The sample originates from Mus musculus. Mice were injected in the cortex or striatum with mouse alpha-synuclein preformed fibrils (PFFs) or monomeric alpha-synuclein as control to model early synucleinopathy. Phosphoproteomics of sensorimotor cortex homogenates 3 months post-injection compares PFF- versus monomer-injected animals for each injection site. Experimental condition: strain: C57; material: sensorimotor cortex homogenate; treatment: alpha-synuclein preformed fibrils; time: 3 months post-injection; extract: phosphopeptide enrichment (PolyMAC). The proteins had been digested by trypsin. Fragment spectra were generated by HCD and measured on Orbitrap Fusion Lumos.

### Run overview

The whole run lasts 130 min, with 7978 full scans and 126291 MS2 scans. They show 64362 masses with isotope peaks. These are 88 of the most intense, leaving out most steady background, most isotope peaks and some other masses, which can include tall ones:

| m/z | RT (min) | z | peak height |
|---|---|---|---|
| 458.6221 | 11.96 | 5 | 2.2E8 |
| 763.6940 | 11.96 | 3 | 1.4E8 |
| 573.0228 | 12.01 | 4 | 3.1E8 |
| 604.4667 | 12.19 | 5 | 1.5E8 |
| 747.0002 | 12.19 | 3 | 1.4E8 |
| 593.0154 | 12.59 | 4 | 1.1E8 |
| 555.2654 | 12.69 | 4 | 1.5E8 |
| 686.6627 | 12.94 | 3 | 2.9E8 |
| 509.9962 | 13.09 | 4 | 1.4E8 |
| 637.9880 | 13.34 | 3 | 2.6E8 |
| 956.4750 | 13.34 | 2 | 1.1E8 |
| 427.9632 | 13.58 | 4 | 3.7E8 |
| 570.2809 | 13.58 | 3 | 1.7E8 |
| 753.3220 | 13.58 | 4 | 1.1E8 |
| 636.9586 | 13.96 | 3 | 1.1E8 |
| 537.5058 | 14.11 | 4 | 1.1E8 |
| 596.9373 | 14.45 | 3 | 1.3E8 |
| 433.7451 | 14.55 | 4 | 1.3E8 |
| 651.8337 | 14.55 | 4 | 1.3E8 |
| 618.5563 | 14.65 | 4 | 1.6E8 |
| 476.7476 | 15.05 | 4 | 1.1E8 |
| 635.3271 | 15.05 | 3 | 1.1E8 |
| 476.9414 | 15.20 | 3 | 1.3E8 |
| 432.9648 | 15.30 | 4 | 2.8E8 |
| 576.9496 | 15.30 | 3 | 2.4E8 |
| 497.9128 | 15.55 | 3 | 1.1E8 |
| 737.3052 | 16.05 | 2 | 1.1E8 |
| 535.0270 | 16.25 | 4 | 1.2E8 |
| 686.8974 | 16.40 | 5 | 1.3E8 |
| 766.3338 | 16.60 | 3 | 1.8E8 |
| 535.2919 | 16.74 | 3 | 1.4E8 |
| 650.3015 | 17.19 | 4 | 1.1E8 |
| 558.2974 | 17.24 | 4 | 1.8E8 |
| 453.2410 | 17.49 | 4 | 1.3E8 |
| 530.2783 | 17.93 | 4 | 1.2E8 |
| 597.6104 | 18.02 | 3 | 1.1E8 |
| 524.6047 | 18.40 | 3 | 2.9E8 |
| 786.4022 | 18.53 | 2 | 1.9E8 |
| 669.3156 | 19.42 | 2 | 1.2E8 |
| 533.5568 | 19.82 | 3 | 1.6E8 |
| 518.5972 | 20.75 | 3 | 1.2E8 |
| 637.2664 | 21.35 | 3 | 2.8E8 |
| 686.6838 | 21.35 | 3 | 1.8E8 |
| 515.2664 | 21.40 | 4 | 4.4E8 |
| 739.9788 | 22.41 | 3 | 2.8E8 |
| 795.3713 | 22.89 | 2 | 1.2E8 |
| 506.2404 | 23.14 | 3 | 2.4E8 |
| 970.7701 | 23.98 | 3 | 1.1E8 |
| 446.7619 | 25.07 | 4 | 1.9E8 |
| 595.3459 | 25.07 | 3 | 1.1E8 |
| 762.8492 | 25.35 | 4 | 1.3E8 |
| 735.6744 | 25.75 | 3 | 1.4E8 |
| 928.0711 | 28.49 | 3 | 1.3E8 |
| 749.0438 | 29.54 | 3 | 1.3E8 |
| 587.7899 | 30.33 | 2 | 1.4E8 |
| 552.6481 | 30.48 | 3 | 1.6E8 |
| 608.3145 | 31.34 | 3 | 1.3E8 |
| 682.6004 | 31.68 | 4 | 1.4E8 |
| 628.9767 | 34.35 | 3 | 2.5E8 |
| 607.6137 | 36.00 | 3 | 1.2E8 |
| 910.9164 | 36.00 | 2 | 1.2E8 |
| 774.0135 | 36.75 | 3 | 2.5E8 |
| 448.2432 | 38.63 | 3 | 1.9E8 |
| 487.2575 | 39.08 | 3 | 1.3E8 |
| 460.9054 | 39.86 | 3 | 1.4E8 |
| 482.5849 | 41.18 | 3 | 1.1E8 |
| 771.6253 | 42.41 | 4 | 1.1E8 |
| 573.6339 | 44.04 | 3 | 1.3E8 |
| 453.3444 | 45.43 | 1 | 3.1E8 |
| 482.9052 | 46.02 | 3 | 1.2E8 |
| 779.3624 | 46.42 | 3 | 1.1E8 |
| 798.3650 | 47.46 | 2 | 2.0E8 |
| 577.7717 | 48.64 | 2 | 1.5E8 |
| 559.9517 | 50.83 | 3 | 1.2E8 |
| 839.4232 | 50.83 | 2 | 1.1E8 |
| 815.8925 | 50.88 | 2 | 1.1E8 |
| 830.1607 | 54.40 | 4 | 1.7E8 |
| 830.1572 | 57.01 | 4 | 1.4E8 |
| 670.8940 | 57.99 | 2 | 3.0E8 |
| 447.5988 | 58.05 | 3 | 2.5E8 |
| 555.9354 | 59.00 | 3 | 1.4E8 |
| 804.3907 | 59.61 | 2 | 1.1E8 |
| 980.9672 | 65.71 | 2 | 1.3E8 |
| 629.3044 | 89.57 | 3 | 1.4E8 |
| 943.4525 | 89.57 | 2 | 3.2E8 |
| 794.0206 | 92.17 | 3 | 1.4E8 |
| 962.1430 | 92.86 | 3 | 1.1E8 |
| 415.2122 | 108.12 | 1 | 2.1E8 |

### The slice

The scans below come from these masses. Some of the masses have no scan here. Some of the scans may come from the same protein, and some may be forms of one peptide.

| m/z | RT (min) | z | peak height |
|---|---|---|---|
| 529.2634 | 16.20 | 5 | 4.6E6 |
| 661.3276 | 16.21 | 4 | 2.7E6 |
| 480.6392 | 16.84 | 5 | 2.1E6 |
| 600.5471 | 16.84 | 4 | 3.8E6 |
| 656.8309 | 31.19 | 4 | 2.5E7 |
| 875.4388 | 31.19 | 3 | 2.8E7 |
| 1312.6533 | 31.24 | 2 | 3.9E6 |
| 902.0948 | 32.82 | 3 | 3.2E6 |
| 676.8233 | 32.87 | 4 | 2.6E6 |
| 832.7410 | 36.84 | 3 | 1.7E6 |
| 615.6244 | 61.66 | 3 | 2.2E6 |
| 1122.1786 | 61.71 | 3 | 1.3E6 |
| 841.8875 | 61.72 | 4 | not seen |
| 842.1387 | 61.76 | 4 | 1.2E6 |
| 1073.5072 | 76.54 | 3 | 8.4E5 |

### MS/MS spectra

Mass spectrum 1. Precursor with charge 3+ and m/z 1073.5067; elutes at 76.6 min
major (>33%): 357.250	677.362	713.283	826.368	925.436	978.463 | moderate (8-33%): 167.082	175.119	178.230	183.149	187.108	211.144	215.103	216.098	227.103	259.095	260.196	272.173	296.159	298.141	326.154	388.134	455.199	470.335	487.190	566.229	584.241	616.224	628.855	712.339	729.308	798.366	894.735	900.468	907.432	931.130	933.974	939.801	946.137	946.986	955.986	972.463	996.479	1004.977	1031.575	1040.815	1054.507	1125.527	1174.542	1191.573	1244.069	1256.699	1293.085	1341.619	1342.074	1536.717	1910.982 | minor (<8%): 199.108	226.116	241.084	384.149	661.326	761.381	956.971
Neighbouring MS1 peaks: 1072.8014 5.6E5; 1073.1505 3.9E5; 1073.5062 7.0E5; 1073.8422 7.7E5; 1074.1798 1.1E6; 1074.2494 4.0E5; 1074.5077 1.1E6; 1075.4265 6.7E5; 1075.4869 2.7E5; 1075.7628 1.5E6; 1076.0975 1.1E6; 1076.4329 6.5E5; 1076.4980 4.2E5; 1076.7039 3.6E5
Identified fragments:
ion	m/z
y2	260.196
y3	357.250
y4	470.335
y9	1031.575
y11	1256.699
y11²⁺	628.855
y18²⁺	1004.977
y19²⁺	1054.507
y26³⁺	978.463
b2	215.103
b28²⁺	1536.717
y18-H3PO4	1910.982
y18-H3PO4²⁺	955.986
y18-NH3²⁺	996.479
a2	187.108
int PPM	326.154
int PGND	384.149
int EEE	388.134
int PPME	455.199
int PPMEE	584.241
int PMEEE	616.224
int PPMEEE	713.283
int PMEEEI	729.308
Peptide: DVAPPMEEEIVPGNDTTS(+79.97)PKETETTLPIK - 70%; or DVAPPMEEEIVPGNDT(+79.97)TSPKETETTLPIK - 10%; or DVAPPMEEEIVPGNDTT(+79.97)SPKETETTLPIK - 10%
Positional isomers that this scan does not fully resolve.

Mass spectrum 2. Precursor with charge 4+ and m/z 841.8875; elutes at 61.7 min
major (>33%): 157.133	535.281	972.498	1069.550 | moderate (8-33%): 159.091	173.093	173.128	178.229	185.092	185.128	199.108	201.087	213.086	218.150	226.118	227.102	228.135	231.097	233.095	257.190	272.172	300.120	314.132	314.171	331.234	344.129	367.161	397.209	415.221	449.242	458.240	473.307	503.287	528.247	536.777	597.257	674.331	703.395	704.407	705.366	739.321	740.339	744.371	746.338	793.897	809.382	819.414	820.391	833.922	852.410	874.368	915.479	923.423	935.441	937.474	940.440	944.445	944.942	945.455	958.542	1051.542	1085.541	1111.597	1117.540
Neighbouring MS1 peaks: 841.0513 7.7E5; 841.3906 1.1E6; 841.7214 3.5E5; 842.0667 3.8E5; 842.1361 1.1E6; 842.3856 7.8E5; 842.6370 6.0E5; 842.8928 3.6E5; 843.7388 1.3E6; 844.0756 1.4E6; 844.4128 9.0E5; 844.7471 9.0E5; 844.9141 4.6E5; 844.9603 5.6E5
Identified fragments:
ion	m/z
y2	218.150
y3	331.234
y5	473.307
y7	703.395
y9	915.479
y9²⁺	458.240
y10	972.498
y11	1069.550
y11²⁺	535.281
y15²⁺	744.371
b2	185.128
b3	314.171
b4	415.221
b7	746.338
y9-H2O²⁺	449.242
y11-H2O	1051.542
b4-H2O	397.209
b5-H2O	528.247
a2	157.133
int AE-CO	173.093
int PS	185.092
int TP	199.108
int AE	201.087
int PD	213.086
int ET	231.097
int TM	233.095
int PDT	314.132
int PGPD	367.161
Peptide: ALETMAEQTTDVVHS(+79.97)PSTDTTPGPDTEAALAK - 55%; or ALETMAEQT(+79.97)TDVVHSPSTDTTPGPDTEAALAK - 10%; or ALETMAEQTT(+79.97)DVVHSPSTDTTPGPDTEAALAK - 10%; or ALETMAEQTTDVVHSPS(+79.97)TDTTPGPDTEAALAK - 10%
Positional isomers that this scan does not fully resolve.

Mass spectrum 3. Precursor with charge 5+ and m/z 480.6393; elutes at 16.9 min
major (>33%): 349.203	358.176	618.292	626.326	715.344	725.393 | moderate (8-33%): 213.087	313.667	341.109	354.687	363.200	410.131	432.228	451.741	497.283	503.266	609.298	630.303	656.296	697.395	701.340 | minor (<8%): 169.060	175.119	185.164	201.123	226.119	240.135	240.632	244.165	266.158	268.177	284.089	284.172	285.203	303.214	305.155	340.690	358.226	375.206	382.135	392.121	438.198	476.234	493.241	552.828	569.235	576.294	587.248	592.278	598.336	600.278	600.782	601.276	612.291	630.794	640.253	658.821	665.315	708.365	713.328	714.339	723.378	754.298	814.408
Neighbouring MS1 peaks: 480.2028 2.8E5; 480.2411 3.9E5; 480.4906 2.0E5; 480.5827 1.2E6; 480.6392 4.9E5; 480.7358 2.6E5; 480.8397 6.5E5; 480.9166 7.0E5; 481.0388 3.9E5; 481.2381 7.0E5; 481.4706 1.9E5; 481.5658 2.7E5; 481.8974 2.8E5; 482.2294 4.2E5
Identified fragments:
ion	m/z
y2	284.172
y5	630.303
y6	701.340
y12²⁺	715.344
y5-H2O	612.291
b3-H2O	240.135
Peptide: GTVQTEEKPREDSQLASMQHK - 90%
Another precursor seems to contribute: KRPDEVPDAGPMK, 3+, precursor 480.58. Ions: b2 285.203, y3 375.206, y4 432.228, b4 497.283, y5 503.266, y6 618.292, b5 626.326, b6 725.393, y8 814.408

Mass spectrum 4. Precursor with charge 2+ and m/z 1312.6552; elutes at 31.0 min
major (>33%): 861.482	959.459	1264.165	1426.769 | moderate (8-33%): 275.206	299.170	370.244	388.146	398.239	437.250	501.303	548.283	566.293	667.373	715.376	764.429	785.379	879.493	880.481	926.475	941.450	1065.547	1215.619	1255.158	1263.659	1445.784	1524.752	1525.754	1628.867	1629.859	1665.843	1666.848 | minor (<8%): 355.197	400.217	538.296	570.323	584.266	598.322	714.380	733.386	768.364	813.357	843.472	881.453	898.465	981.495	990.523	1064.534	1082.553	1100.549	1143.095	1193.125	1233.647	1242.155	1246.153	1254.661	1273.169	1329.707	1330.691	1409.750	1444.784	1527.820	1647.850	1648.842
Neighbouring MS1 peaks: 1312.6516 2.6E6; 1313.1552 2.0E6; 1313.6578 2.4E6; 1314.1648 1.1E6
Identified fragments:
ion	m/z
y2	275.206
y4	501.303
y8	959.459
y13	1524.752
b4	299.170
b5	398.239
b9	785.379
b10	898.465
b12	1100.549
b17	1665.843
y5-H3PO4	570.323
y6-H3PO4	667.373
y7-H3PO4	764.429
y8-H3PO4	861.482
y8-H2O	941.450
y9-H3PO4	990.523
y12-H3PO4	1329.707
y13-H3PO4	1426.769
y14-H3PO4	1527.820
y15-H3PO4	1628.867
y22-H3PO4²⁺	1143.095
b7-H2O	538.296
b9-NH3	768.364
b11-H2O	981.495
b12-H2O	1082.553
b17-H2O	1647.850
b17-NH3	1648.842
a5	370.244
precursor-H3PO4²⁺	1263.659
int KEP	355.197
int TGND	388.146
int PPNK	437.250
int PPNKE	566.293
precursor-H3PO4²⁺+i	1264.165
y13+i	1525.754
y15-H3PO4+i	1629.859
b17+i	1666.848
Peptide: AAVGVTGNDITTPPNKEPPPS(+79.97)PEKK - 99%

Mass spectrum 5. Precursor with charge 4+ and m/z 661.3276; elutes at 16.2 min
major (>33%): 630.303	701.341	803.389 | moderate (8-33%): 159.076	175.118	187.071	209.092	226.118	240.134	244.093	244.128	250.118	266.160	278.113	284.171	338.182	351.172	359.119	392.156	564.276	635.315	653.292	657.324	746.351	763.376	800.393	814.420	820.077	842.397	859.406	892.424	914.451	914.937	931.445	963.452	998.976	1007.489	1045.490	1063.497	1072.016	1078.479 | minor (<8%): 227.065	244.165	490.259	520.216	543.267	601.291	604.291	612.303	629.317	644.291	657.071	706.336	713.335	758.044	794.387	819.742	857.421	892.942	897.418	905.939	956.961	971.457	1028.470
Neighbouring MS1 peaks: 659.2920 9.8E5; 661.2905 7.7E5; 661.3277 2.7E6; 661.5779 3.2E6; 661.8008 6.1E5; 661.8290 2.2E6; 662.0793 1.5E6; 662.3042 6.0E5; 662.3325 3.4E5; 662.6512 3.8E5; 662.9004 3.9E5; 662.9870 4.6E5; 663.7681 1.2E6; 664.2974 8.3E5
Compared with scan 3, this peptide measures about 243.12 Da heavier. The peaks in common include scan 3's y2, y5 and y6.
Identified fragments:
ion	m/z
y2	284.171
y4	543.267
y5	630.303
y6	701.341
y6²⁺	351.172
y7	814.420
y15²⁺	892.424
y16²⁺	956.961
y17²⁺	1007.489
y21³⁺	800.393
b2	244.128
b6	629.317
b8	859.406
b16²⁺	914.937
y2-H2O	266.160
y12-H2O²⁺	706.336
y17-NH3²⁺	998.976
b2-H2O	226.118
b6-NH3	612.303
b7-NH3	713.335
b8-NH3	842.397
b16-H2O²⁺	905.939
precursor-NH3⁴⁺	657.071
precursor-NH3⁴⁺+i	657.324
Peptide: DKGTVQTEEKPREDSQLASMQHK - 90%
Another precursor seems to contribute: DQDAEQAPEYR, 2+, precursor 661.29. Ions: y1 175.118, b2 244.093, y2 338.182, b3 359.119, y4 564.276, y5 635.315, y6 763.376, y8 963.452, y9 1078.479

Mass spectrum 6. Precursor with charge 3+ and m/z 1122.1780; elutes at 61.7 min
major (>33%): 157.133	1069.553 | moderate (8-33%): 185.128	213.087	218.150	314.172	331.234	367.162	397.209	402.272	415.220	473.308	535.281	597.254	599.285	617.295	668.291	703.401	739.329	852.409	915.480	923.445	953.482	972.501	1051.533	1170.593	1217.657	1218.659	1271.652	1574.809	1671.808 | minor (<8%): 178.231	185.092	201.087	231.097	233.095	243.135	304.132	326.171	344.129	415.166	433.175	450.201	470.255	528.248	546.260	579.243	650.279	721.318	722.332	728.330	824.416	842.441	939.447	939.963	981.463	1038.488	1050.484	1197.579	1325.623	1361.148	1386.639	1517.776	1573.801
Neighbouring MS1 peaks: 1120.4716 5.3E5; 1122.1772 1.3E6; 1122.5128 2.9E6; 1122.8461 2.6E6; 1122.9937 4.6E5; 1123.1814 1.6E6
Identified fragments:
ion	m/z
y2	218.150
y3	331.234
y4	402.272
y5	473.308
y7	703.401
y9	915.480
y10	972.501
y11	1069.553
y11²⁺	535.281
y12	1170.593
y13	1271.652
y17	1671.808
b2	185.128
b3	314.172
b4	415.220
b5	546.260
b6	617.295
y11-H2O	1051.533
y19-H3PO4²⁺	939.447
y26-H3PO4²⁺	1325.623
y27-H3PO4²⁺	1361.148
b4-H2O	397.209
b5-H2O	528.248
b6-H2O	599.285
b7-H2O	728.330
a2	157.133
int PS	185.092
int AE	201.087
int PD	213.087
int ET	231.097
int TM	233.095
int LE	243.135
int TMA	304.132
int PGPD	367.162
int ETMA	433.175
int PGPDTE	597.254
Peptide: ALETMAEQTTDVVHS(+79.97)PSTDTTPGPDTEAALAK - 90%

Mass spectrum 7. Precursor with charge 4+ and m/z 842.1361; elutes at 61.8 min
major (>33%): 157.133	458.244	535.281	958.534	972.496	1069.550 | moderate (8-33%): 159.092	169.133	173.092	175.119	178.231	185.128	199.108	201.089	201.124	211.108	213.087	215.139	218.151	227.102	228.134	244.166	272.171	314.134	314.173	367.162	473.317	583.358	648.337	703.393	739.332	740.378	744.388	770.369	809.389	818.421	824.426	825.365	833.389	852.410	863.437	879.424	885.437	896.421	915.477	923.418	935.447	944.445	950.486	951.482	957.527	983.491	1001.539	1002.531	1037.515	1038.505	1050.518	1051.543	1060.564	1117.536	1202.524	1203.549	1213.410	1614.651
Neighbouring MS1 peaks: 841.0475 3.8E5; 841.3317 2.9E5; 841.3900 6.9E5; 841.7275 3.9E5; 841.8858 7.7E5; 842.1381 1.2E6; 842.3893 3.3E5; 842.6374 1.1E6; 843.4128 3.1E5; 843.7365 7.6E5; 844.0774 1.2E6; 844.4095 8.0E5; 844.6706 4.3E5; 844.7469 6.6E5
Identified fragments:
ion	m/z
y2	218.151
y5	473.317
y7	703.393
y8	818.421
y9	915.477
y9²⁺	458.244
y10	972.496
y11	1069.550
y11²⁺	535.281
b2	185.128
b3	314.173
y2-NH3	201.124
y11-H2O	1051.543
y21-H3PO4²⁺	1038.505
a2	157.133
int AE-CO	173.092
int TP	199.108
int AE	201.089
int PD	213.087
int PDT	314.134
int PGPD	367.162
Peptide: ALETMAEQTTDVVHS(+79.97)PSTDTTPGPDTEAALAK picked at isotope +1 - 45%; or ALET(+79.97)MAEQTTDVVHSPSTDTTPGPDTEAALAK picked at isotope +1 - 10%; or ALETMAEQTTDVVHSPS(+79.97)TDTTPGPDTEAALAK picked at isotope +1 - 10%; or ALETMAEQT(+79.97)TDVVHSPSTDTTPGPDTEAALAK picked at isotope +1 - 5%
Positional isomers that this scan does not fully resolve.

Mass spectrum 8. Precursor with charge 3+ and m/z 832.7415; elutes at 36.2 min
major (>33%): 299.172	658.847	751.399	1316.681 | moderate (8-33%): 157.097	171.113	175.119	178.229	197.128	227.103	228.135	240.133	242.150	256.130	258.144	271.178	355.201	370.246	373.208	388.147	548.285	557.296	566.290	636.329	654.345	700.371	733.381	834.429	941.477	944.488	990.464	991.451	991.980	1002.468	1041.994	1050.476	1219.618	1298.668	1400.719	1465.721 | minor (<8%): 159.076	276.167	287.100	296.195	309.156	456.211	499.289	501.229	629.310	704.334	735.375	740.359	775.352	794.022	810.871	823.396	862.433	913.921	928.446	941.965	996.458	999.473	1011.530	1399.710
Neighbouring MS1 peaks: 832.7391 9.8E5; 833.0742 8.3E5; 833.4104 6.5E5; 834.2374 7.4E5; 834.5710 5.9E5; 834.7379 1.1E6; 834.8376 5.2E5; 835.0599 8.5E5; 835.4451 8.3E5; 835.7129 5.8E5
Identified fragments:
ion	m/z
y3	373.208
y5	557.296
y6	654.345
y7	751.399
y11	1219.618
y12	1316.681
y12²⁺	658.847
y16²⁺	913.921
y18²⁺	999.473
b3	242.150
b4	299.172
b6	499.289
y2-H2O	258.144
y3-H2O	355.201
y6-H2O	636.329
y7-H2O	733.381
y8-H2O	862.433
y12-H2O	1298.668
y13-H3PO4	1399.710
y13-H3PO4²⁺	700.371
y13-H2O²⁺	740.359
y18-H2O²⁺	990.464
a4	271.178
int VG	157.097
int TG	159.076
int AV	171.113
int EP	227.103
int AVG	228.135
int GND	287.100
int PPN	309.156
int TGND	388.147
int PPNKE	566.290
y13-H3PO4+i	1400.719
Peptide: AAVGVTGNDITT(+79.97)PPNKEPPPSPEK - 85%

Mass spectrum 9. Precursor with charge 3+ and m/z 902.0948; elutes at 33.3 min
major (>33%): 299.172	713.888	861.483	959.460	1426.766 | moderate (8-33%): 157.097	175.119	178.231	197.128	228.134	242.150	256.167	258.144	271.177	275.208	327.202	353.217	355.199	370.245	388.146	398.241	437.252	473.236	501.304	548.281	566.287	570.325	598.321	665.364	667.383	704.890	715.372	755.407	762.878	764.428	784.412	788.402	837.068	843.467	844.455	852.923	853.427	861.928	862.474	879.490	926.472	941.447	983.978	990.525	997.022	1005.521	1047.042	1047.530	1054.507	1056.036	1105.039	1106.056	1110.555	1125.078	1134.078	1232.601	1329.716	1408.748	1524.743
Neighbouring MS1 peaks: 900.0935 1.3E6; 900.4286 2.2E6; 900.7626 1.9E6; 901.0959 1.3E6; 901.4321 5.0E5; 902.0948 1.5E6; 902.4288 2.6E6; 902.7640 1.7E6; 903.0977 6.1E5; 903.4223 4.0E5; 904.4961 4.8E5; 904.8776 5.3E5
Against scan 4, this peptide measures about 79.97 Da heavier. Shared peaks include scan 4's b4, b5, y2, y4, y8 and y13.
Identified fragments:
ion	m/z
y2	275.208
y4	501.304
y8	959.460
y13	1524.743
y13²⁺	762.878
b3	242.150
b4	299.172
b5	398.241
y5-H3PO4	570.325
y6-H3PO4	667.383
y7-H3PO4	764.428
y8-H3PO4	861.483
y8-H2O	941.447
y9-H3PO4	990.525
y12-H3PO4	1329.716
y12-H3PO4²⁺	665.364
y13-H3PO4	1426.766
y13-H3PO4²⁺	713.888
y19-H3PO4²⁺	1054.507
y20-H3PO4²⁺	1105.039
a4	271.177
a5	370.245
int VG	157.097
int AVG	228.134
int VGV	256.167
int KE	258.144
int AVGV	327.202
int KEP	355.199
int TGND	388.146
int PPNK	437.252
Peptide: AAVGVTGNDITT(+79.97)PPNKEPPPS(+79.97)PEKK - 85%; or AAVGVTGNDIT(+79.97)TPPNKEPPPS(+79.97)PEKK - 10%
Positional isomers that this scan does not fully resolve.

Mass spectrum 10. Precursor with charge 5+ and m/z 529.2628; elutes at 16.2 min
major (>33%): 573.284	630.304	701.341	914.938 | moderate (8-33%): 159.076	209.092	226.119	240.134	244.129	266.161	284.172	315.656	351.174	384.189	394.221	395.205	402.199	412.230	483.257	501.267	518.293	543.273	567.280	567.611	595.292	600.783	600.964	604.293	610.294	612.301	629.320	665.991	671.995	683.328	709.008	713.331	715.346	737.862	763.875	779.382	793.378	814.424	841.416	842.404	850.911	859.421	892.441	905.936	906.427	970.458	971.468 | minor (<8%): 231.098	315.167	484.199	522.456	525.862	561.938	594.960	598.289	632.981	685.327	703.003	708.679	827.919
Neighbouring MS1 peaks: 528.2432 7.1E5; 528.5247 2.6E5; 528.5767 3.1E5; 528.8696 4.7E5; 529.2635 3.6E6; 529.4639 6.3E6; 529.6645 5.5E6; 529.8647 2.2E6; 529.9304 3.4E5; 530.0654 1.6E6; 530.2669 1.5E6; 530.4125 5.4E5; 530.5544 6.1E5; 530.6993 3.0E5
The same neutral mass as scan 5, in a different charge state and at about the same time. Shared peaks include that scan's b16²⁺, y2, y4, y5, y6, y6²⁺, y7 and y15²⁺.
Identified fragments:
ion	m/z
y2	284.172
y3	412.230
y4	543.273
y5	630.304
y5²⁺	315.656
y6	701.341
y6²⁺	351.174
y7	814.424
y12²⁺	715.346
y13²⁺	763.875
y14²⁺	827.919
y15²⁺	892.441
y15³⁺	595.292
y17³⁺	671.995
b2	244.129
b4	402.199
b5	501.267
b6	629.320
b6²⁺	315.167
b8	859.421
b15²⁺	850.911
b15³⁺	567.611
b16²⁺	914.938
b16³⁺	610.294
y2-H2O	266.161
y3-H2O	394.221
y3-NH3	395.205
y6-H2O	683.328
b2-H2O	226.119
b4-H2O	384.189
b5-H2O	483.257
b6-NH3	612.301
b9-H2O	970.458
b16-H2O²⁺	905.936
b16-NH3²⁺	906.427
precursor-NH3⁵⁺	525.862
int GT	159.076
int TE	231.098
int SMQH	484.199
b9-H2O+i	971.468
Peptide: DKGTVQTEEKPREDSQLASMQHK - 99%

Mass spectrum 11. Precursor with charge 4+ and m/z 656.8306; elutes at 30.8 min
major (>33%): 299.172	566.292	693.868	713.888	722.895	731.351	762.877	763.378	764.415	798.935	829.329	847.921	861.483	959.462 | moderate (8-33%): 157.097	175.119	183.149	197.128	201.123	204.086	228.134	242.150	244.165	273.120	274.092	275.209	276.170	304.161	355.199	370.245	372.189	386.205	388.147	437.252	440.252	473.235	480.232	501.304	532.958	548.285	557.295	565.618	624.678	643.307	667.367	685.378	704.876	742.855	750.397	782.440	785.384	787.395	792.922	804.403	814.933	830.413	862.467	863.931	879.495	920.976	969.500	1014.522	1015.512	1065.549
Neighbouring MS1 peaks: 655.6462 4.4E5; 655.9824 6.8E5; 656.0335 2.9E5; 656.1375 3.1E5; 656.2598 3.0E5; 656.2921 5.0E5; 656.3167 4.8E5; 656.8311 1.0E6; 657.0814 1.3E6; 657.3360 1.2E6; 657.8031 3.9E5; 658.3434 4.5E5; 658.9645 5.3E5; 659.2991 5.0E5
Same neutral mass as scan 4, in a different charge state and at about the same time. Recurring here: scan 4's b4, b9, y2, y4 and y8.
Identified fragments:
ion	m/z
y2	275.209
y4	501.304
y8	959.462
y8²⁺	480.232
y13²⁺	762.877
y15²⁺	863.931
b3	242.150
b4	299.172
b9	785.384
y8-H3PO4	861.483
y13-H3PO4²⁺	713.888
y14-H2O²⁺	804.403
y15-H3PO4²⁺	814.933
y19-H3PO4²⁺	1014.522
int AVG	228.134
int TGN	273.120
int KEP	355.199
int NKE	372.189
int TGND	388.147
int PPNK	437.252
int PPNKE	566.292
y13²⁺+i	763.378
Peptide: AAVGVTGNDITTPPNKEPPPS(+79.97)PEKK - 75%; or AAVGVTGNDITT(+79.97)PPNKEPPPSPEKK - 15%
Positional isomers that this scan does not fully resolve.

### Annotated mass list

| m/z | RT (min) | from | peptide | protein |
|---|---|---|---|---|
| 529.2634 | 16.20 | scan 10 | DKGTVQTEEKPREDSQLASMQHK | Map4 |
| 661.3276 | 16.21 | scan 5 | DKGTVQTEEKPREDSQLASMQHK | Map4 |
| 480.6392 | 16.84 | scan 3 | GTVQTEEKPREDSQLASMQHK | Map4 |
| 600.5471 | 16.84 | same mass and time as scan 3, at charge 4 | GTVQTEEKPREDSQLASMQHK | Map4 |
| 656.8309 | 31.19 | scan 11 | AAVGVTGNDITTPPNKEPPPS(+79.97)PEKK (site uncertain) | Map4 |
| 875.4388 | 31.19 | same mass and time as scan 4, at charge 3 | AAVGVTGNDITTPPNKEPPPS(+79.97)PEKK | Map4 |
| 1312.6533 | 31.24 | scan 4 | AAVGVTGNDITTPPNKEPPPS(+79.97)PEKK | Map4 |
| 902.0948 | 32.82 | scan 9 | AAVGVTGNDITT(+79.97)PPNKEPPPS(+79.97)PEKK (site uncertain) | Map4 |
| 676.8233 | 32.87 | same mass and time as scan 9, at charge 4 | AAVGVTGNDITT(+79.97)PPNKEPPPS(+79.97)PEKK (site uncertain) | Map4 |
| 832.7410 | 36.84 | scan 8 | AAVGVTGNDITT(+79.97)PPNKEPPPSPEK | Map4 |
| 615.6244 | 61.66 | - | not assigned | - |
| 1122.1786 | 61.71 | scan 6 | ALETMAEQTTDVVHS(+79.97)PSTDTTPGPDTEAALAK | Map4 |
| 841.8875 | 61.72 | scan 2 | ALETMAEQTTDVVHS(+79.97)PSTDTTPGPDTEAALAK (site uncertain) | Map4 |
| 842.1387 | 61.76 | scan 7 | ALETMAEQTTDVVHS(+79.97)PSTDTTPGPDTEAALAK picked at isotope +1 (only a guess) | Map4, if the peptide is right |
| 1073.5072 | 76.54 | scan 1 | DVAPPMEEEIVPGNDTTS(+79.97)PKETETTLPIK (site uncertain) | Map4 |

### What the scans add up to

- Scans 1, 2, 3, 4, 5, 6, 8, 9, 10 and 11: 6 peptides of Microtubule-associated protein 4 (Map4, P27546). These scans cover residues 240-271, 328-356, 565-587 and 647-671 of its 1125 residues. Scan 7 may belong here too.